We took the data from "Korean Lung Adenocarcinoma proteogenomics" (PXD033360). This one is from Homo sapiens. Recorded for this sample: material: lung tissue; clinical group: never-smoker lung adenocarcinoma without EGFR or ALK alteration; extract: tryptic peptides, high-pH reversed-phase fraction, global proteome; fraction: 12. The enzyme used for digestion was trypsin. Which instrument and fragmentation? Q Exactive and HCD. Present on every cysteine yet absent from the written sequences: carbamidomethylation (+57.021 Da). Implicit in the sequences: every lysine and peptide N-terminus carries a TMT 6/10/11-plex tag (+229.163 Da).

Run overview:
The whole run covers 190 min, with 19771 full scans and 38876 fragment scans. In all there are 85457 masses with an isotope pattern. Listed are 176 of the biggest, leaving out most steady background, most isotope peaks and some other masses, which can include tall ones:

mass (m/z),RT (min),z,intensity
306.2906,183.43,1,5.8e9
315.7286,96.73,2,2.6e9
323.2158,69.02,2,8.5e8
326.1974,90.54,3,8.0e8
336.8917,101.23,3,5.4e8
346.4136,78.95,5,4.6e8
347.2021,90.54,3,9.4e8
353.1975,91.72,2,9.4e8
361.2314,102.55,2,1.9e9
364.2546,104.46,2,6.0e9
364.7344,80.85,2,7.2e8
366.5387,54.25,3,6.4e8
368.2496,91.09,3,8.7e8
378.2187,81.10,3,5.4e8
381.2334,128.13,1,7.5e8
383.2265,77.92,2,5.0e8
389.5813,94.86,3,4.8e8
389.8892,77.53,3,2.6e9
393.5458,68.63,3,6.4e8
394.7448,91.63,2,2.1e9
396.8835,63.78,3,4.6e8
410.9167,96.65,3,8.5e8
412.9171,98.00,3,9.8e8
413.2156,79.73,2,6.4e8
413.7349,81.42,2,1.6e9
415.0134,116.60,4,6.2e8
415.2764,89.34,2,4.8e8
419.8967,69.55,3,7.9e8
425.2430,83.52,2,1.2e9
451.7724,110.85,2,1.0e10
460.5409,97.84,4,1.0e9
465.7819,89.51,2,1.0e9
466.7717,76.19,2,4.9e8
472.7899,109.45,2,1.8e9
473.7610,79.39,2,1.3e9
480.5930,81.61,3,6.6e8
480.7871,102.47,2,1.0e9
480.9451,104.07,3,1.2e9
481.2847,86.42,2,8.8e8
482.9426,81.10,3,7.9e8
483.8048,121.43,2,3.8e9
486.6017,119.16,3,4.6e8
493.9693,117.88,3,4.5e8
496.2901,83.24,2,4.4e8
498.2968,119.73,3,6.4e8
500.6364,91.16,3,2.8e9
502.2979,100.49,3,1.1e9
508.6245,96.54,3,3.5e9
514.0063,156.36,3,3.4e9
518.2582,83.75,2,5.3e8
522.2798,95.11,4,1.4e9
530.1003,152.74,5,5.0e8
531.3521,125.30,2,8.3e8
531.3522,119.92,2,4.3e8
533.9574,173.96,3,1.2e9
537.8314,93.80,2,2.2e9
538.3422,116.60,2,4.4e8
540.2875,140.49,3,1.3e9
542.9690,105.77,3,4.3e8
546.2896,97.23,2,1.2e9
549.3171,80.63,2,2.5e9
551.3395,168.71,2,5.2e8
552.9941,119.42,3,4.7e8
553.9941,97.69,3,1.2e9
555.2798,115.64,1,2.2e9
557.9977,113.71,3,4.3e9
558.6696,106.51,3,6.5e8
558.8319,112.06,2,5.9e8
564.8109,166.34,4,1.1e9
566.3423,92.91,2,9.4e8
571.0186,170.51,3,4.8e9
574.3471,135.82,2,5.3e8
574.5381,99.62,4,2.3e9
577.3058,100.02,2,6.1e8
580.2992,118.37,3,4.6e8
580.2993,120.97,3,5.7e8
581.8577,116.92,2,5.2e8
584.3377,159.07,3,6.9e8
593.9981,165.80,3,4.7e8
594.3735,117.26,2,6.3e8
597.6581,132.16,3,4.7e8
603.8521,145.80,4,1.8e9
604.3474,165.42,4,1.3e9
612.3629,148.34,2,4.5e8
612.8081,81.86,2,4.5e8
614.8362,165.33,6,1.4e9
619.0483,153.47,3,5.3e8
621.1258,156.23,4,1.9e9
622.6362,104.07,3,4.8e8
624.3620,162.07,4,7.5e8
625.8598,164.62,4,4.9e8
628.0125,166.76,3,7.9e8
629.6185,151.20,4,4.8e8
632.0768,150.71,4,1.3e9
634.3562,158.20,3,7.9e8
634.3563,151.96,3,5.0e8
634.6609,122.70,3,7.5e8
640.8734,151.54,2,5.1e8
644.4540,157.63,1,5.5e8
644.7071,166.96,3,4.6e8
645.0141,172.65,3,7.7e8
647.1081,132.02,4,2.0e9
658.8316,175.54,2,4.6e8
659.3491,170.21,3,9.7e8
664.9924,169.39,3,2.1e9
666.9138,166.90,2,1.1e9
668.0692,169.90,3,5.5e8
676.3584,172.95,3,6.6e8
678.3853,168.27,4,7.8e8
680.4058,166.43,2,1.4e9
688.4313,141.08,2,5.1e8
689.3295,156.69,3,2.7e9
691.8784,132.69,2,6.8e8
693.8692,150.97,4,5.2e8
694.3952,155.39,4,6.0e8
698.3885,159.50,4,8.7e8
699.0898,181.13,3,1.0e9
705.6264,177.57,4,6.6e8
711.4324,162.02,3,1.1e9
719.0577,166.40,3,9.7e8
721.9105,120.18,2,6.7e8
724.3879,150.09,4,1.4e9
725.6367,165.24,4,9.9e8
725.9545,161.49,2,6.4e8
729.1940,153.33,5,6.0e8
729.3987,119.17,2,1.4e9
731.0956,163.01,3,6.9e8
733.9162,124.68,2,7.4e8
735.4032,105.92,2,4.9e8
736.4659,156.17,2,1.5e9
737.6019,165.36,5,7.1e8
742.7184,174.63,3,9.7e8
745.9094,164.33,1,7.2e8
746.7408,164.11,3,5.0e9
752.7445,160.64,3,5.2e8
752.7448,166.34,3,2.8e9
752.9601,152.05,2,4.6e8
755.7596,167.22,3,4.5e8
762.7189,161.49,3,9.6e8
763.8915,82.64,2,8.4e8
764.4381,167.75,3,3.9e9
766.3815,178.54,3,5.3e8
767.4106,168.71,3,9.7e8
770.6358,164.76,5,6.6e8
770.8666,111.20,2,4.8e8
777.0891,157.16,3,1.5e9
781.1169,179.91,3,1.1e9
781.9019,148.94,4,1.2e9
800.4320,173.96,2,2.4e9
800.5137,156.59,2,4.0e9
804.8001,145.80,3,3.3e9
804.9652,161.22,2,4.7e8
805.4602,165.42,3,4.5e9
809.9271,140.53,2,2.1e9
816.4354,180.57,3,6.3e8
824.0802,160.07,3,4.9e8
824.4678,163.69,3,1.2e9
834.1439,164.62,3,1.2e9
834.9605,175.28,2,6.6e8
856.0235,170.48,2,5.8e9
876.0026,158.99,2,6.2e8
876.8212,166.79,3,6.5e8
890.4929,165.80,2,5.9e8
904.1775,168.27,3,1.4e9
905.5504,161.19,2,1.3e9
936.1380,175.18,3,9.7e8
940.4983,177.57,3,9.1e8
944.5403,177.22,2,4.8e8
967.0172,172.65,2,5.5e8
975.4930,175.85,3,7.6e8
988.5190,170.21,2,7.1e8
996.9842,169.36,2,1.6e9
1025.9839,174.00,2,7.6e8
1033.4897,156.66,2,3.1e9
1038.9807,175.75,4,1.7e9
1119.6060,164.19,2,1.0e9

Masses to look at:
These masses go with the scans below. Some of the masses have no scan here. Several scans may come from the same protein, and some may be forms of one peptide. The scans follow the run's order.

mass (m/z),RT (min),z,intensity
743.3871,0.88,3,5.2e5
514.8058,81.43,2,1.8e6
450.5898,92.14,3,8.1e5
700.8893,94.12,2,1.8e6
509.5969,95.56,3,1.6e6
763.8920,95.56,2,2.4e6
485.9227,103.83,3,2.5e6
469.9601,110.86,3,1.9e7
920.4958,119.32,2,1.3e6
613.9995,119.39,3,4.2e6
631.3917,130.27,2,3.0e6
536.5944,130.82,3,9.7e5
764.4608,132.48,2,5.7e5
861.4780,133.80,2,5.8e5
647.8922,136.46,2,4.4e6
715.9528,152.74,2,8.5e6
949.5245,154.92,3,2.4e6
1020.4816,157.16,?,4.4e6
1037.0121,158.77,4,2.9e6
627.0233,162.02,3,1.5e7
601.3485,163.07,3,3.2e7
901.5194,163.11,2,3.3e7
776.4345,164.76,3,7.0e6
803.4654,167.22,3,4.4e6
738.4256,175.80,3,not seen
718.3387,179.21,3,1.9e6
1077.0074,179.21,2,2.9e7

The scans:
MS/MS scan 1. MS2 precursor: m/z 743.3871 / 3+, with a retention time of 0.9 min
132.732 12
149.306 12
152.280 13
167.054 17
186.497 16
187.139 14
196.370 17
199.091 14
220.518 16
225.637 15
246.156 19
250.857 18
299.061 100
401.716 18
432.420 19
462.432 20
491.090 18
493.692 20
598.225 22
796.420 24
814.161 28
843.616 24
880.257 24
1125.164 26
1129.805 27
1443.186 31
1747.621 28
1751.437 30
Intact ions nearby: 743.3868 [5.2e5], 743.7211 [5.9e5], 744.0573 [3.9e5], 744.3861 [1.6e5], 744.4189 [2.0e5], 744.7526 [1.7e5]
Match: unassigned

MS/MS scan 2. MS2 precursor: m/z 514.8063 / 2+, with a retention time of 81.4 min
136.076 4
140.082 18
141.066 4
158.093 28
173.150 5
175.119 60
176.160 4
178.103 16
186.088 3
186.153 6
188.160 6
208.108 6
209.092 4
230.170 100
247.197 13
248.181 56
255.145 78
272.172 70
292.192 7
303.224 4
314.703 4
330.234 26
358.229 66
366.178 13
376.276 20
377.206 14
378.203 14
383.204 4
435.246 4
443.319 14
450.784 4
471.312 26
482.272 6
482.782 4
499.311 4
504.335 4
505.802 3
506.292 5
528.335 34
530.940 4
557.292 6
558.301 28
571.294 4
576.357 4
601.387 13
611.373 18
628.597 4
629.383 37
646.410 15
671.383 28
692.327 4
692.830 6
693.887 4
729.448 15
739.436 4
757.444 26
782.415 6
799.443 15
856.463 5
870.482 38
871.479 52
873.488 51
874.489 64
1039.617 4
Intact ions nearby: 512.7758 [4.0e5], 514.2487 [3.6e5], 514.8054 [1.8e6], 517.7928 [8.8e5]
Match: QIGTQPR - firm, 99%
Ion assignments:
ion	m/z
whole tag	230.170
y2-NH3	255.145
y2	272.172
b1	358.229
y1	175.119
b4	629.383
b3	528.335
y1-NH3	158.093
y6	671.383
y5	558.301
b2	471.312
a1	330.234
b5	757.444
b4-H2O	611.373
a5	729.448
a2	443.319
a4	601.387
prec-NH3++	506.292
y3-NH3	383.204
b5-H2O	739.436
prec-H2O++	505.802

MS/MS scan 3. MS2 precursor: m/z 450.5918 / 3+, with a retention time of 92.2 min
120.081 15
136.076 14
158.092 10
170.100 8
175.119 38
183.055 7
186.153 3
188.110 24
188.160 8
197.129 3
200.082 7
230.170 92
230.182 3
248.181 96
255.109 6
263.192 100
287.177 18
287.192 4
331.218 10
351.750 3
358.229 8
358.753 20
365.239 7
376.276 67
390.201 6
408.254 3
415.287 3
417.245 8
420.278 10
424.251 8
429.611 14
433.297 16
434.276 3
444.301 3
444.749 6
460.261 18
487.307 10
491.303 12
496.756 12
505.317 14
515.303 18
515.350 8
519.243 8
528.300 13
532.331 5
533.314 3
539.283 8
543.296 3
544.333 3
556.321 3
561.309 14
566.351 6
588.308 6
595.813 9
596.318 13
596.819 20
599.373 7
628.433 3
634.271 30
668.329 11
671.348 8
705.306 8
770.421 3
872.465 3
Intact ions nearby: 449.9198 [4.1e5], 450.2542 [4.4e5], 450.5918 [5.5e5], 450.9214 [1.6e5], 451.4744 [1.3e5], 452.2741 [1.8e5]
Match: CEDALRK - good, 95%
Ion assignments:
ion	m/z
whole tag	230.170
y1	376.276
b3	634.271
y4++	358.753
b4	705.306
y2-NH3	515.350
b2	519.243
b1	390.201
y3-NH3	628.433

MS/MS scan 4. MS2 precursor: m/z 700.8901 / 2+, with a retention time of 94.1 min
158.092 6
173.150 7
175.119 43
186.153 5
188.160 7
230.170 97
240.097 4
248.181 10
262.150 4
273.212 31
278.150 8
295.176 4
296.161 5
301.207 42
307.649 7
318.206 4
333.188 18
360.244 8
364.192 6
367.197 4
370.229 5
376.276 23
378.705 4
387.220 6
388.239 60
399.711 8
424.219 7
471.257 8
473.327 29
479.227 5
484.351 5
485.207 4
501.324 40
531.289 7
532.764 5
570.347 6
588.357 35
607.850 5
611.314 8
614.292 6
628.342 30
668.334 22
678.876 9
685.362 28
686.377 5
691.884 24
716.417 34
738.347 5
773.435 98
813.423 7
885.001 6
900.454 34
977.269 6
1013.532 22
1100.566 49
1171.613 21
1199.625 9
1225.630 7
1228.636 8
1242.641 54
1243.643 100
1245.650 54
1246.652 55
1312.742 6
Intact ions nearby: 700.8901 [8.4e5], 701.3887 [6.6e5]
Match: ASISQGPPTASR - firm, 99%
Ion assignments:
ion	m/z
b6	773.435
whole tag	230.170
b2	388.239
y11	1100.566
y1	175.119
b1	301.207
b3	501.324
b4	588.357
b5	716.417
y9	900.454
a1	273.212
y6	628.342
a3	473.327
y7	685.362
prec-H2O++	691.884
y7-NH3	668.334
y10	1013.532
y3	333.188
a2	360.244
internal PPT-H2O	278.150
y6-NH3	611.314
y5	531.289
y8	813.423
b4-H2O	570.347
y1-NH3	158.092
b2-H2O	370.229
internal PPT	296.161
internal PPTA	367.197
y2	262.150

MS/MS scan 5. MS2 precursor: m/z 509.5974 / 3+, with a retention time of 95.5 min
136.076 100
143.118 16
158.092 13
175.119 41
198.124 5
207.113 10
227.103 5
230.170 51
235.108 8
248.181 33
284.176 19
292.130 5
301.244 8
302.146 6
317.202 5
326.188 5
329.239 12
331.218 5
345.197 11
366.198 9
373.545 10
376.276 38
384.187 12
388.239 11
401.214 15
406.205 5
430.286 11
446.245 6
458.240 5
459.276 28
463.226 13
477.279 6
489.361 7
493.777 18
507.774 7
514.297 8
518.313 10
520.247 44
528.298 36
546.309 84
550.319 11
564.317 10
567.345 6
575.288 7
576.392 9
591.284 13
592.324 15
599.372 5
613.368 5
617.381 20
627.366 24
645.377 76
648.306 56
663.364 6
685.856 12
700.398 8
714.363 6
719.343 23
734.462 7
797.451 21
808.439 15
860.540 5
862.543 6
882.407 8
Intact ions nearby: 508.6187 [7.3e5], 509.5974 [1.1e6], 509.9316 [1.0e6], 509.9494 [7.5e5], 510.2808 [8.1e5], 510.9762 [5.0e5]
Match: SAASVYAGAGGSGSR - firm, 99%
Ion assignments:
ion	m/z
immonium Y	136.076
b4	546.309
b5	645.377
y8	648.306
whole tag	230.170
y6	520.247
y1	175.119
b4-H2O	528.298
b3	459.276
b5-H2O	627.366
y9	719.343
a5	617.381
b6	808.439
y1-NH3	158.092
y5	463.226
y7	591.284
b2	388.239
a4	518.313
internal YA-CO	207.113
y10	882.407
internal YA	235.108
y3-NH3	302.146
internal YAG	292.130
b1	317.202
y4	406.205

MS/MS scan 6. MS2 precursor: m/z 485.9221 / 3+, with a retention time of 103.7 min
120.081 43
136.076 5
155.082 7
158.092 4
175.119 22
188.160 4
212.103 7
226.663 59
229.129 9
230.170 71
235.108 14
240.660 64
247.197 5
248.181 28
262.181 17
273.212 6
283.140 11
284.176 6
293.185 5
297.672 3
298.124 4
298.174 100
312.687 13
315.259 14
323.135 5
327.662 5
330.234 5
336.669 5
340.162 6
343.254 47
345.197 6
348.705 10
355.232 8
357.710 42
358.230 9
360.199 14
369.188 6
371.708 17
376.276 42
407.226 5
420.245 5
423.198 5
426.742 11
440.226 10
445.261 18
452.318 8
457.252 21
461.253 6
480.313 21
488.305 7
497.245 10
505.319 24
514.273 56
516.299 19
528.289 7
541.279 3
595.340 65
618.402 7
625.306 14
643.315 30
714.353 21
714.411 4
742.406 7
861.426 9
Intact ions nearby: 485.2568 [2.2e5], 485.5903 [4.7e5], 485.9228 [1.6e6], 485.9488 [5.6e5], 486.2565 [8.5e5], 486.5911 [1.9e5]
Match: LHDFAEGPGQR - firm, 99%
Ion assignments:
ion	m/z
b3++	298.174
whole tag	230.170
b3	595.340
b2++	240.660
y5	514.273
b1	343.254
immonium F	120.081
y6	643.315
y1	175.119
b2	480.313
y4	457.252
y7	714.353
b4++	371.708
y3	360.199
y6-H2O	625.306
a1	315.259
internal PGQ	283.140
y5-NH3	497.245
y4-NH3	440.226
y8	861.426
y4++	229.129
a2	452.318
b4	742.406
internal GP	155.082
internal GPG	212.103
internal GPGQ	340.162
b5++	407.226
y1-NH3	158.092
a4	714.411

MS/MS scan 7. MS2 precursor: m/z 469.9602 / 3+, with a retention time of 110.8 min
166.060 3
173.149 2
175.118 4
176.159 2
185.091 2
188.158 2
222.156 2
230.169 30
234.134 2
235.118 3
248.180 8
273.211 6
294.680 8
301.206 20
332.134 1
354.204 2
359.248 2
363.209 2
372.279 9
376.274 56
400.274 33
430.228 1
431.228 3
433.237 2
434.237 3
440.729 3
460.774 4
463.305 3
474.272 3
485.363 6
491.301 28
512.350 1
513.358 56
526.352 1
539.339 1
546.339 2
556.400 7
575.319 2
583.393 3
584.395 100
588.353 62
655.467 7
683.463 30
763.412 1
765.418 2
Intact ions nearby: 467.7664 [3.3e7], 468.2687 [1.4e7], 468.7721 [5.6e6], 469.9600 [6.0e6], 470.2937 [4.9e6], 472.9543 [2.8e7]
Match: AVLAVHPDK - firm, 99%
Ion assignments:
ion	m/z
b4	584.395
y3	588.353
y1	376.274
b3	513.358
b2	400.274
whole tag	230.169
b5	683.463
y2	491.301
b1	301.206
a2	372.279
y3++	294.680
a4	556.400
a5	655.467
a1	273.211
a3	485.363
y2-NH3	474.272
internal HP	235.118
y4-H2O++	354.204
y4++	363.209
y1-NH3	359.248

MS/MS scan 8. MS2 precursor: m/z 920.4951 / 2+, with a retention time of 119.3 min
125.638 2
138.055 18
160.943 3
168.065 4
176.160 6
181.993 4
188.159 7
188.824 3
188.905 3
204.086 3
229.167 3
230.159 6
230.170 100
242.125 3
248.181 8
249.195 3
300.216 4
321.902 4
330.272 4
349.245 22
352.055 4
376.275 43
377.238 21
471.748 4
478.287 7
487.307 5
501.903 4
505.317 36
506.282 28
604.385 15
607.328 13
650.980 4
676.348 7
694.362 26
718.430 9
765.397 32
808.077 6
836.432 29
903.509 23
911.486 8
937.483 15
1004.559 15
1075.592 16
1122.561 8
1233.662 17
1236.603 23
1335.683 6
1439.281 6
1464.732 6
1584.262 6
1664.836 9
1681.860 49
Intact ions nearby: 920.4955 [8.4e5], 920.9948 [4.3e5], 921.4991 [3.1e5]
Match: FETSAATGQNVEK - firm, 99%
Ion assignments:
ion	m/z
whole tag	230.170
y1	376.275
y2	505.317
b5	765.397
b6	836.432
b2	506.282
b4	694.362
y6	903.509
b10	1236.603
a1	349.245
b1	377.238
y10	1233.662
y8	1075.592
y3	604.385
y7	1004.559
b7	937.483
b3	607.328
y4	718.430
prec-H2O++	911.486
b9	1122.561
b4-H2O	676.348
a2	478.287
b11	1335.683
y2-H2O	487.307

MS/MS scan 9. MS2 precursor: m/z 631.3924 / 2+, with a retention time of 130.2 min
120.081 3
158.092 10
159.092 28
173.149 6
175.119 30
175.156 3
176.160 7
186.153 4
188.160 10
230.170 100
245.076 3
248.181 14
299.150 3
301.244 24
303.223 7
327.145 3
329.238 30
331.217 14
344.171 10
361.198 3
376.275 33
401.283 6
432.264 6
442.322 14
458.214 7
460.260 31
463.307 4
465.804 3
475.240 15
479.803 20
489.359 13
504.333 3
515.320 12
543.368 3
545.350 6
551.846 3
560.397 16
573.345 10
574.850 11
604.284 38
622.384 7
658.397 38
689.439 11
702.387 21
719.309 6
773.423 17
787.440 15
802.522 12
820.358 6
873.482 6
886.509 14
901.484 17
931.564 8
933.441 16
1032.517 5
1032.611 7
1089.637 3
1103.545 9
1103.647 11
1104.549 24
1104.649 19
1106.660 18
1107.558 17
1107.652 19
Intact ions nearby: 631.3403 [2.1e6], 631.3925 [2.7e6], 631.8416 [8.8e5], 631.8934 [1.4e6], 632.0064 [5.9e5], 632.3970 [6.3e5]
Match: TEIEALK - good, 95%
Ion assignments:
ion	m/z
whole tag	230.170
y1	376.275
b2	460.260
b4	702.387
b5	773.423
y3	560.397
b6	886.509
b1	331.217
y2	489.359
y5	802.522
y4	689.439
b3	573.345
y6	931.564
prec-H2O++	622.384
a1	303.223
a2	432.264
a3	545.350
y3-NH3	543.368

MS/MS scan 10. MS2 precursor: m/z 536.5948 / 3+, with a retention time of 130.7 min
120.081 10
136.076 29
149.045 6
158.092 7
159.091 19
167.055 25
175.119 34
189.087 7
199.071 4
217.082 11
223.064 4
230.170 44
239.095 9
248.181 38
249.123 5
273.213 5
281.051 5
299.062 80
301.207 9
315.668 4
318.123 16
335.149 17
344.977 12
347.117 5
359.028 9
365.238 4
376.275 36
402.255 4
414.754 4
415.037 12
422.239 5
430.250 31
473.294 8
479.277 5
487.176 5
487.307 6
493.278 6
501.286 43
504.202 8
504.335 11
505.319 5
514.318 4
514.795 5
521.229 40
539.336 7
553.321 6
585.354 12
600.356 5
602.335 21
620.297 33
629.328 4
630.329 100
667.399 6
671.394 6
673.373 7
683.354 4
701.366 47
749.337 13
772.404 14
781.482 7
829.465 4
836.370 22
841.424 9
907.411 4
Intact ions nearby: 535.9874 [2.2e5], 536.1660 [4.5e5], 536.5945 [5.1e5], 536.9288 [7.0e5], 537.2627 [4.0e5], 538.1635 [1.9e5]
Match: AEAEAASEVWCR - firm, 99%
Ion assignments:
ion	m/z
b4	630.329
b5	701.366
whole tag	230.170
b3	501.286
y3	521.229
y1	175.119
y4	620.297
b2	430.250
y6	836.370
a4	602.335
immonium W	159.091
y2	335.149
y2-NH3	318.123
b6	772.404
y5	749.337
internal SE	217.082
b7-H2O	841.424
b1	301.207
a3	473.294
y3-NH3	504.202
y1-NH3	158.092
internal SE-CO	189.087
a5	673.373
a1	273.213
internal WC	347.117
b5-H2O	683.354
a2	402.255
y7	907.411
internal SE-H2O	199.071

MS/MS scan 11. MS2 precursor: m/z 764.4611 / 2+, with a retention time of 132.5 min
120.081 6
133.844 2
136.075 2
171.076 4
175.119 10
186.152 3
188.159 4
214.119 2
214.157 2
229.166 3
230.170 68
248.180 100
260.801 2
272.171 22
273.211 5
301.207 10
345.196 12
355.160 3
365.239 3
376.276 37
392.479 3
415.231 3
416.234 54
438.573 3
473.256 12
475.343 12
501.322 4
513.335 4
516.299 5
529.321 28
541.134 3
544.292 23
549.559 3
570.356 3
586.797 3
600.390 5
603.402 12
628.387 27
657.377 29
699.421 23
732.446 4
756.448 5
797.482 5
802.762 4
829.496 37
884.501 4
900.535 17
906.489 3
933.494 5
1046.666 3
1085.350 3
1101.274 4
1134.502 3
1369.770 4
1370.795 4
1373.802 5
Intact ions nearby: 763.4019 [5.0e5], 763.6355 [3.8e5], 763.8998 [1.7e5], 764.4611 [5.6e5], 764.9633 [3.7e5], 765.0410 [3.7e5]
Match: ADLVAPEQVK - firm, 99%
Ion assignments:
ion	m/z
whole tag	230.170
b2	416.234
y5	829.496
y1	376.276
b3	529.321
b4	628.387
b5	699.421
y6	900.535
y2	475.343
y3	603.402
b1	301.207
a4	600.390
a1	273.211
a3	501.322
y4	732.446
internal PEQ	355.160

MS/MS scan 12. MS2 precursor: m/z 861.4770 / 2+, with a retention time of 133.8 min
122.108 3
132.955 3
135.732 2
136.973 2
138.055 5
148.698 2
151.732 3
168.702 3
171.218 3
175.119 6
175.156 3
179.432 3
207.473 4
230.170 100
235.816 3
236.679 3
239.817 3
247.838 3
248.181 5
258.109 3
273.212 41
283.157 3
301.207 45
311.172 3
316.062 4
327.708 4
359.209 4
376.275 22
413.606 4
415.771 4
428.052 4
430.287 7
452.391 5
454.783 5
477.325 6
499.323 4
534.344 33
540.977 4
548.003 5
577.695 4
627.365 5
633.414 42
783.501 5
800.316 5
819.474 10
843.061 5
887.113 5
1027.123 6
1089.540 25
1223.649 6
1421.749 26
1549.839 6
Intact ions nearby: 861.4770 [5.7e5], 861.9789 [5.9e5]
Match: APTAGFEADVGTK - firm, 99%
Ion assignments:
ion	m/z
whole tag	230.170
b1	301.207
y4	633.414
a1	273.212
y3	534.344
y12	1421.749
b9	1089.540
y1	376.275
y6	819.474
y10	1223.649
y2	477.325
b5	627.365

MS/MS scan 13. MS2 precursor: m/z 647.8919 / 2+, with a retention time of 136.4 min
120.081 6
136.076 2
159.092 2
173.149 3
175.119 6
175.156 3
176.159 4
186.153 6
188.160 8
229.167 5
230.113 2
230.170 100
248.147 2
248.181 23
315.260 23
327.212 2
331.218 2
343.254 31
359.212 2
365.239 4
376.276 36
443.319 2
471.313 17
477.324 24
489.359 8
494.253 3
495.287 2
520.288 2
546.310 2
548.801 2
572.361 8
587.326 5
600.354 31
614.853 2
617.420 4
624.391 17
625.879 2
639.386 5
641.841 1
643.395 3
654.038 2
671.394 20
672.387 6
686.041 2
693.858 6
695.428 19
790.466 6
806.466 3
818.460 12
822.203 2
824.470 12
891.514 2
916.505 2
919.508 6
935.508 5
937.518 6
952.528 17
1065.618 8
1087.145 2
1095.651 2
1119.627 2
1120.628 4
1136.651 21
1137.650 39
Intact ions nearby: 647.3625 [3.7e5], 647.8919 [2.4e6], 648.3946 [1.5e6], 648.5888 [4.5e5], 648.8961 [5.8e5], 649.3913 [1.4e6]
Match: LQEAFTK - firm, 99%
Ion assignments:
ion	m/z
whole tag	230.170
y1	376.276
b1	343.254
b3	600.354
y2	477.324
a1	315.260
b4	671.394
y4	695.428
b2	471.313
y3	624.391
y6	952.528
y5	824.470
b5	818.460
a3	572.361
b6	919.508
a5	790.466
immonium F	120.081
y6-NH3	935.508
a4	643.395
y5-H2O	806.466
a2	443.319
a6	891.514

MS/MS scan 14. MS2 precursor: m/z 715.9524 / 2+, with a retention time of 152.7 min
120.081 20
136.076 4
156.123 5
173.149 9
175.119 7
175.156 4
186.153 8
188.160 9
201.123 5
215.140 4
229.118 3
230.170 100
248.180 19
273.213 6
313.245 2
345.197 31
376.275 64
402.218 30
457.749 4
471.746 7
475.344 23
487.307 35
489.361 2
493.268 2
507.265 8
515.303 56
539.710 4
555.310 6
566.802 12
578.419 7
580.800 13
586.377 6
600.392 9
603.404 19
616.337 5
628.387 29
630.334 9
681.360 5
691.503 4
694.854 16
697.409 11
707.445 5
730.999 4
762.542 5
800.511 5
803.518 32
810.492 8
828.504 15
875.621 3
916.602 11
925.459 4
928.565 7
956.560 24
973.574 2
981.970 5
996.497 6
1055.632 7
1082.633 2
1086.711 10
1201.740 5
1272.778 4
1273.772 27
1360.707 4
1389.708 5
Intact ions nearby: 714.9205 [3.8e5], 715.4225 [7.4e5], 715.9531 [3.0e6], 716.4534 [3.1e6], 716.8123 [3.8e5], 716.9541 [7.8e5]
Match: DGLIQVSIK - good, 95%
Ion assignments:
ion	m/z
whole tag	230.170
y1	376.275
b3	515.303
a3	487.307
y5	803.518
b1	345.197
b2	402.218
b4	628.387
y6	916.602
y8	1086.711
a4	600.392
b8	1055.632
prec-NH3++	707.445
y2	489.361

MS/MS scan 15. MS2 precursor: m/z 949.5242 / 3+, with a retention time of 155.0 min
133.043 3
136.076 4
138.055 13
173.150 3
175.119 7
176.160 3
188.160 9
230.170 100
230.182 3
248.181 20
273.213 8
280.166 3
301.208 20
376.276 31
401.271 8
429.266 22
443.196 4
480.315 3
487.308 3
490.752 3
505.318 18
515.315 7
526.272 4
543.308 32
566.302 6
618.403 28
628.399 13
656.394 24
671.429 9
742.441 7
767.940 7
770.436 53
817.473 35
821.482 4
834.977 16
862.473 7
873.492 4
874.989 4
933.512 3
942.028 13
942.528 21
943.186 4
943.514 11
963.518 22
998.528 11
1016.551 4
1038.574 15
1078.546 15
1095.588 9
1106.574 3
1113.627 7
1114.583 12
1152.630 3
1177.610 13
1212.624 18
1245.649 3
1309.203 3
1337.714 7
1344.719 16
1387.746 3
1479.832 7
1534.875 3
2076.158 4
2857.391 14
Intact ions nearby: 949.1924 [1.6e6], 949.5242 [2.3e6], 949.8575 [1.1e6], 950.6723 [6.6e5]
Match: AQNLNPMVDVKVDTEDIEK picked at isotope +1 - firm, 99%
Ion assignments:
ion	m/z
whole tag	230.170
b5	770.436
y10++	817.473
b3	543.308
y1	376.276
y3	618.403
b4	656.394
y6	963.518
b2	429.266
b13++ M+1	942.528
b1	301.208
y2	505.318
b9	1212.624
b11++	834.977
y14++	1038.574
y7	1078.546
b13++	942.028
y8	1177.610
a4	628.399
b16++	1114.583
prec-NH3+++	943.514
b7	998.528
y15++	1095.588
internal VDVK	671.429
a2	401.271
a1	273.213
a5	742.441
y5	862.473
a3	515.315
y9++	767.940
y11++	874.989
internal PMVD	443.196
prec-H2O+++	943.186
y2-H2O	487.308
y9	1534.875
b13-NH3++	933.512

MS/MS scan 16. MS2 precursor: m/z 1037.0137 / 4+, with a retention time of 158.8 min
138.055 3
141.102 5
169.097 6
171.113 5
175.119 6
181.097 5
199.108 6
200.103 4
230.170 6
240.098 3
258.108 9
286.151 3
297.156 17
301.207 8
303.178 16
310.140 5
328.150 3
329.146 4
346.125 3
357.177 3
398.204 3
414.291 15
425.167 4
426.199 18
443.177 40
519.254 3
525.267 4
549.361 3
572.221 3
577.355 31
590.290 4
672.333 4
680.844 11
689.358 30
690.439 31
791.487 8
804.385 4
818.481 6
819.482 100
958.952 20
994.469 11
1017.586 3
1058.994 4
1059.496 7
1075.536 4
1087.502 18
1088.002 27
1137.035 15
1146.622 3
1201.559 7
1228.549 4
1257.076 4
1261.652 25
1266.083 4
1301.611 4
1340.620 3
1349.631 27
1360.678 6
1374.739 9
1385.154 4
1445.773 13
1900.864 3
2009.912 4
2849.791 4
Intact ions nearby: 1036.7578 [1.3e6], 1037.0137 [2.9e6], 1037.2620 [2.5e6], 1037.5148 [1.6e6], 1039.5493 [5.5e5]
Match: ALYLEPTEDLAPAQEVGEAPSQEDERSALDVASEQR picked at isotope +2 - firm, 99%
Ion assignments:
ion	m/z
b5	819.482
internal PTED	443.177
b3	577.355
b4	690.439
y6	689.358
y20++ M+1	1088.002
y25++	1349.631
b9	1261.652
y17++	958.952
internal PAQE	426.199
y20++	1087.502
internal PAQ	297.156
y2	303.178
y21++	1137.035
b2	414.291
b11	1445.773
y18++	994.469
y12++	680.844
internal QE	258.108
b10	1374.739
b1	301.207
a5	791.487
y22++	1201.559
y19++ M+1	1059.496
y1	175.119
whole tag	230.170
internal AP	169.097
y12	1360.678
internal PT	199.108
internal AP-CO	141.102
internal EPT-H2O	310.140
internal VA	171.113
internal PT-H2O	181.097
y26++	1385.154
y19++	1058.994
y23-NH3++	1257.076
y6-NH3	672.333
internal PAQEV	525.267
y5	590.290
y10	1075.536
internal AQ	200.103
y7	804.385
internal AQE	329.146
internal EPT	328.150
y4	519.254
y25-H2O++	1340.620
internal TED	346.125
b7	1017.586
b8	1146.622
a3	549.361
internal QE-H2O	240.098
y2-NH3	286.151
internal QEV	357.177

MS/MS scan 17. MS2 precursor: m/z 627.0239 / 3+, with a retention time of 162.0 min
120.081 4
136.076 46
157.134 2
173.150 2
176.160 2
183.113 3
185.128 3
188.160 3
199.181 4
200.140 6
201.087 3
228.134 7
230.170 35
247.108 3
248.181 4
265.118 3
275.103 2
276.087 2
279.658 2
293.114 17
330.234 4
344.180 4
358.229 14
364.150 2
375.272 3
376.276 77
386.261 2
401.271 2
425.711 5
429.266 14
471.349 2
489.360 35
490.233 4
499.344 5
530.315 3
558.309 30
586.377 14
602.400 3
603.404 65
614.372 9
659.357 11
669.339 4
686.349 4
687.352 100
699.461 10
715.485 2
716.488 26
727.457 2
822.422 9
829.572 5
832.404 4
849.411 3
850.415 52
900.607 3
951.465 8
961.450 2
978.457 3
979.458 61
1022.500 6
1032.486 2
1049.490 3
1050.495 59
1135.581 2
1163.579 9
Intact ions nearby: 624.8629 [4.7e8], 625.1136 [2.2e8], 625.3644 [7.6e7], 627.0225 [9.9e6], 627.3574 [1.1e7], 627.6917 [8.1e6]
Match: QAQ(deam)EYEALLNIK - firm, 99%
Ion assignments:
ion	m/z
b4	687.352
y1	376.276
y3	603.404
b6	979.458
b7	1050.495
b5	850.415
immonium Y	136.076
whole tag	230.170
y2	489.360
b3	558.309
y4	716.488
internal EY	293.114
b1	358.229
y3-NH3	586.377
b2	429.266
a4	659.357
y4-NH3	699.461
a5	822.422
b8	1163.579
a6	951.465
internal LN	228.134
internal LN-CO	200.140
a7	1022.500
y5	829.572
b5-H2O	832.404
b4-H2O	669.339
a1	330.234
internal AQ(deam)	201.087
internal EY-CO	265.118
a3	530.315
y6	900.607
internal AL	185.128
internal EY-H2O	275.103
a2	401.271
a8	1135.581
b7-H2O	1032.486
internal AL-CO	157.134
internal YEA	364.150
y2-H2O	471.349
b6-H2O	961.450

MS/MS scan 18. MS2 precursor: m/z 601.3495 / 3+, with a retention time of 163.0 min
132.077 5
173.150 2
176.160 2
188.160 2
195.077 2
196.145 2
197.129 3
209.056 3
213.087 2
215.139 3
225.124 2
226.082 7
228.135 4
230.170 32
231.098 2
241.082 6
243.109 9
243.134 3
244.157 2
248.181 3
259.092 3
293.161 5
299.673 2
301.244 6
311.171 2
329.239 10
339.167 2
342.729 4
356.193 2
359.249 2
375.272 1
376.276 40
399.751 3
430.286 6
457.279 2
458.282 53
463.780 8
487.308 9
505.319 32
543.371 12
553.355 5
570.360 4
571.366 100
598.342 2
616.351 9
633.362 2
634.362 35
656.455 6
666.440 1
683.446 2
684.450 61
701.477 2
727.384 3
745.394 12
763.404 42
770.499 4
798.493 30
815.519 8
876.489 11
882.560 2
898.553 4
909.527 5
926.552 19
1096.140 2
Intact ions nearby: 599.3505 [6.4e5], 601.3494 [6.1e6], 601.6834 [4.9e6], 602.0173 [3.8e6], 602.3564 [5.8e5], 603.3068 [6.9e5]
Match: VELLNQLEEEK - firm, 99%
Ion assignments:
ion	m/z
b3	571.366
b4	684.450
b2	458.282
y4	763.404
y1	376.276
y3	634.362
y2	505.319
whole tag	230.170
b5	798.493
b6	926.552
a3	543.371
y4-H2O	745.394
y5	876.489
b1	329.239
internal NQ	243.109
y3-H2O	616.351
y2-H2O	487.308
a4	656.455
a1	301.244
internal EE-H2O	241.082
a2	430.286
b6-NH3	909.527
b3-H2O	553.355
internal LN	228.135
a6	898.553
a5	770.499
internal EL-CO	215.139
internal EL	243.134
internal EE	259.092
y2-H2O++	244.157
internal LNQ	356.193
internal EE-CO	231.098
y1-NH3	359.249
internal EL-H2O	225.124
b4-H2O	666.440

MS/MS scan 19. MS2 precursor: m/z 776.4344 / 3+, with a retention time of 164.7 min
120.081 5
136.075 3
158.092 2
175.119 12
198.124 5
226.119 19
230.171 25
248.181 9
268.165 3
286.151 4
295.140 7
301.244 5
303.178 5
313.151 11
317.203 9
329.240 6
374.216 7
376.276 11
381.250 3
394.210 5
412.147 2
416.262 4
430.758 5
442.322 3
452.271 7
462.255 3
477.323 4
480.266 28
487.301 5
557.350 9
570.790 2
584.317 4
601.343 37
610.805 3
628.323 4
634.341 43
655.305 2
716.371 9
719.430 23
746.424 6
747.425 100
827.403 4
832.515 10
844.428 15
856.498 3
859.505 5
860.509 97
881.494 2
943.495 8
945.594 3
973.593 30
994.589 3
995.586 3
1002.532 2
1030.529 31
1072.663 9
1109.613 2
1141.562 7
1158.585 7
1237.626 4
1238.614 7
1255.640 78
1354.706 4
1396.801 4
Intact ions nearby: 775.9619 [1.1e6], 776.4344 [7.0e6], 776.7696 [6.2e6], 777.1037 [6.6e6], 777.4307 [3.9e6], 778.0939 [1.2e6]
Match: SYPGLLIVPQSVQDNALQR - firm, 99%
Ion assignments:
ion	m/z
b5	747.425
b6	860.509
y11	1255.640
b4	634.341
y5	601.343
y9	1030.529
b7	973.593
b2	480.266
whole tag	230.171
a5	719.430
internal PQ	226.119
y7	844.428
y1	175.119
internal PQS	313.151
a6	832.515
b1	317.203
y6	716.371
b8	1072.663
y8	943.495
internal PQS-H2O	295.140
y10-NH3	1141.562
y11-NH3	1238.614
y10	1158.585
a2	452.271
y4	487.301
internal PQ-CO	198.124
y2	303.178
y12	1354.706
y2-NH3	286.151
y3	416.262
y11++	628.323
y5-NH3	584.317
y7-NH3	827.403
y11-H2O	1237.626
internal PGLL	381.250
a7	945.594
internal PGL	268.165
b2-H2O	462.255
immonium Y	136.075
y10-H2O++	570.790
y1-NH3	158.092
internal PQSVQD	655.305

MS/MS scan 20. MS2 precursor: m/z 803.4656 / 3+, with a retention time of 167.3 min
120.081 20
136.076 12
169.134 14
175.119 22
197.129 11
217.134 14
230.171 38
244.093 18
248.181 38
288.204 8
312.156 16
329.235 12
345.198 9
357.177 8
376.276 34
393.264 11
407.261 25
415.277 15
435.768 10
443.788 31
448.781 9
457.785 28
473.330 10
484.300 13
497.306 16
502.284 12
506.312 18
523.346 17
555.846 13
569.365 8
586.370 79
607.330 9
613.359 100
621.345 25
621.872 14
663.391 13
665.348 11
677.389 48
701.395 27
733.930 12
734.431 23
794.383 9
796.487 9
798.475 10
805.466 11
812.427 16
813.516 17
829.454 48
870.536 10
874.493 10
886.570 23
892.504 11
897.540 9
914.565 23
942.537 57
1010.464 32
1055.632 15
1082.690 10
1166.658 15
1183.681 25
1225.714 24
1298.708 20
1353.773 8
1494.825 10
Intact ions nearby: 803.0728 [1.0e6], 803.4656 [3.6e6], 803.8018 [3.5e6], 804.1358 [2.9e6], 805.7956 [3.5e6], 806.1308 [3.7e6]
Match: RISVQTPVDQLLQDGLQLR - firm, 99%
Ion assignments:
ion	m/z
b9++	613.359
y5	586.370
y8	942.537
y7	829.454
b10++	677.389
whole tag	230.171
b6++	457.785
y6	701.395
b5++	407.261
y10	1183.681
b9	1225.714
a6	886.570
b6	914.565
y1	175.119
y11	1298.708
internal DQ	244.093
b7++	506.312
b5	813.516
y7-NH3	812.427
b7-H2O++	497.306
internal PVD	312.156
y9	1055.632
y10-NH3	1166.658
internal PV-CO	169.134
b8++	555.846
b11++	733.930
internal PV	197.129
y13	1494.825
b5-NH3	796.487
b6-H2O++	448.781
b6-NH3	897.540
internal DQL	357.177
b10	1353.773
y2	288.204
b3-NH3	569.365

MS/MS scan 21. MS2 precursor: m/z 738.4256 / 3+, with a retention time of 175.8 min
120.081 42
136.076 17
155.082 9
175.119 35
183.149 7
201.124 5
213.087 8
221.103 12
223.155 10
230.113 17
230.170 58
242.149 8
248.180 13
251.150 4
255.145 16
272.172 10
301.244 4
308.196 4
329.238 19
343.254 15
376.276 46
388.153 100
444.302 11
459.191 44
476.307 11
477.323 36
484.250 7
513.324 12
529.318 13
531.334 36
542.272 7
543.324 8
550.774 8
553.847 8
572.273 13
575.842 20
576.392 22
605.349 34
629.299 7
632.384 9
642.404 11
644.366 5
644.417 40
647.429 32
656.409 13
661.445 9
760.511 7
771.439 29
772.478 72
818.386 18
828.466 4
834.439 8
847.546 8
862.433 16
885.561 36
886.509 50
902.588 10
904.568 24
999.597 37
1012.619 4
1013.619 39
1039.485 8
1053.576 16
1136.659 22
Match: LTSLQLQHLFM(ox)ILASPR - firm, 99%
Ion assignments:
ion	m/z
b5	772.478
whole tag	230.170
y8-CH4SO	886.509
immonium F	120.081
b4	644.417
b7	1013.619
y9-CH4SO	999.597
b3	531.334
b6	885.561
y1	175.119
y10-CH4SO	1136.659
b8++	575.842
y2-NH3	255.145
b1	343.254
y6	656.409
b3-H2O	513.324
b2	444.302
y2	272.172
b9++	632.384
y5	543.324

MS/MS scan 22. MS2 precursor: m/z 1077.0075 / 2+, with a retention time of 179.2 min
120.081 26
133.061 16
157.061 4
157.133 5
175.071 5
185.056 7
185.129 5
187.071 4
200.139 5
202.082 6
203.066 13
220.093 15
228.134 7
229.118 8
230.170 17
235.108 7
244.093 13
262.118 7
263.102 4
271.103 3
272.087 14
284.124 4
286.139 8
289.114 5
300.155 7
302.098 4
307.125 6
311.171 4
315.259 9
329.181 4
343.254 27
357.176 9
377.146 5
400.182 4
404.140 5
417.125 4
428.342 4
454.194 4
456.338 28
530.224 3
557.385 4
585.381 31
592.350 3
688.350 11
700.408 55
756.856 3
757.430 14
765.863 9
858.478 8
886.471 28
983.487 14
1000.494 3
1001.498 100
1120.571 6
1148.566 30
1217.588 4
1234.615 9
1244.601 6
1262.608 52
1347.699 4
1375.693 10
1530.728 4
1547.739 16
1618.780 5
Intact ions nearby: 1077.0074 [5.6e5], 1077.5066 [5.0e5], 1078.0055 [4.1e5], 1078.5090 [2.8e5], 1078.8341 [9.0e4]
Match: LLEDGEDFNLGDALDSSN - firm, 99%
Ion assignments:
ion	m/z
b7	1001.498
b4	700.408
b9	1262.608
b3	585.381
b8	1148.566
b2	456.338
b6	886.471
b1	343.254
immonium F	120.081
whole tag	230.170
b12	1547.739
y1	133.061
y2	220.093
b7-H2O	983.487
b5	757.430
y2-NH3	203.066
internal GDA	244.093
b10	1375.693
a9	1234.615
a1	315.259
internal LGDA	357.176
internal LGD	286.139
a6	858.478
internal LD	229.118
internal DAL	300.155
internal FN	262.118
internal DF-CO	235.108
internal NL	228.134
a8	1120.571
b9-H2O	1244.601
y3	307.125
y2-H2O	202.082
internal SS	175.071
y3-H2O	289.114
b13	1618.780
internal AL	185.129
internal AL-CO	157.133
internal DFN	377.146
internal NL-CO	200.139
y4-H2O	404.140
a10	1347.699
internal GE	187.071
internal NLGD	400.182
internal DGED	417.125
a3	557.385
internal SS-H2O	157.061
b12-NH3	1530.728
internal DF	263.102
a2	428.342
internal EDG	302.098

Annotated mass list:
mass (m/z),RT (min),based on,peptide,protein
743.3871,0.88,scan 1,not assigned,-
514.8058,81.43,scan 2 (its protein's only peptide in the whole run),QIGTQPR,TECPR2 (rests on one peptide)
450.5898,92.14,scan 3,CEDALRK,DOCK6 (or a close relative)
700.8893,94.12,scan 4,ASISQGPPTASR,DOCK6
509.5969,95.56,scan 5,SAASVYAGAGGSGSR,KRT18 (or a close relative)
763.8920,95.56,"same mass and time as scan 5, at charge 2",SAASVYAGAGGSGSR,KRT18 (or a close relative)
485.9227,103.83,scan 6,LHDFAEGPGQR,DOCK6
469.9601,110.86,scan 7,AVLAVHPDK,GAK
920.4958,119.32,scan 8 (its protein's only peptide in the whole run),FETSAATGQNVEK,RAB27B (rests on one peptide)
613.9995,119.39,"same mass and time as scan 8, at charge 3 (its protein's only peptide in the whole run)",FETSAATGQNVEK,RAB27B (rests on one peptide)
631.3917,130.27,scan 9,TEIEALK,KRT18 (or a close relative)
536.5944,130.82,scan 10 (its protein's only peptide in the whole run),AEAEAASEVWCR,AGFG2 (rests on one peptide)
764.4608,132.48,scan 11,ADLVAPEQVK,GAK
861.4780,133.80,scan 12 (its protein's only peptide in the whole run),APTAGFEADVGTK,ST3GAL1 (rests on one peptide)
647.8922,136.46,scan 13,LQEAFTK,DOCK6
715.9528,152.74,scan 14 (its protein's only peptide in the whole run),DGLIQVSIK,CAPNS2 (rests on one peptide)
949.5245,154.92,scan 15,AQNLNPMVDVKVDTEDIEK picked at isotope +1,SAE1
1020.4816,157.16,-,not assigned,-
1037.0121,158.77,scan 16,ALYLEPTEDLAPAQEVGEAPSQEDERSALDVASEQR picked at isotope +2,SBF1
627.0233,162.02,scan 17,QAQ(deam)EYEALLNIK,KRT18 (or a close relative)
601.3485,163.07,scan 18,VELLNQLEEEK,CLIP1
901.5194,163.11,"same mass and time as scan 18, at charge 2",VELLNQLEEEK,CLIP1
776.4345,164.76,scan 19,SYPGLLIVPQSVQDNALQR,SBF1
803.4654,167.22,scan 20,RISVQTPVDQLLQDGLQLR,SBF1
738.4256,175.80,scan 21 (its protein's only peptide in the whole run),LTSLQLQHLFM(ox)ILASPR,CDK5RAP3 (rests on one peptide)
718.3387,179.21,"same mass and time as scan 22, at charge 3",LLEDGEDFNLGDALDSSN,KRT18 (or a close relative)
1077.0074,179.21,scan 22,LLEDGEDFNLGDALDSSN,KRT18 (or a close relative)

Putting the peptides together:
- Scans 3, 4, 6 and 13: 4 peptides of Dedicator of cytokinesis protein 6 (DOCK6, Q96HP0). These scans cover residues 1179-1189, 1229-1240, 1730-1736 and 1981-1987 of its 2047 residues. 1 of the peptides could also come from a close relative.
- Scans 5, 9, 17 and 22: 4 peptides of Keratin, type I cytoskeletal 18 (KRT18, P05783). These scans cover residues 31-45, 201-207, 359-370 and 383-400 of its 430 residues. 1 of the peptides could also come from a close relative.
- Scans 7 and 11: 2 peptides of Cyclin-G-associated kinase (GAK, O14976). These scans cover residues 1255-1264 and 1270-1278 of its 1311 residues.
- Scans 16, 19 and 20: 3 peptides of Myotubularin-related protein 5 (SBF1, O95248). These scans cover residues 697-732, 967-985 and 1165-1183 of its 1868 residues.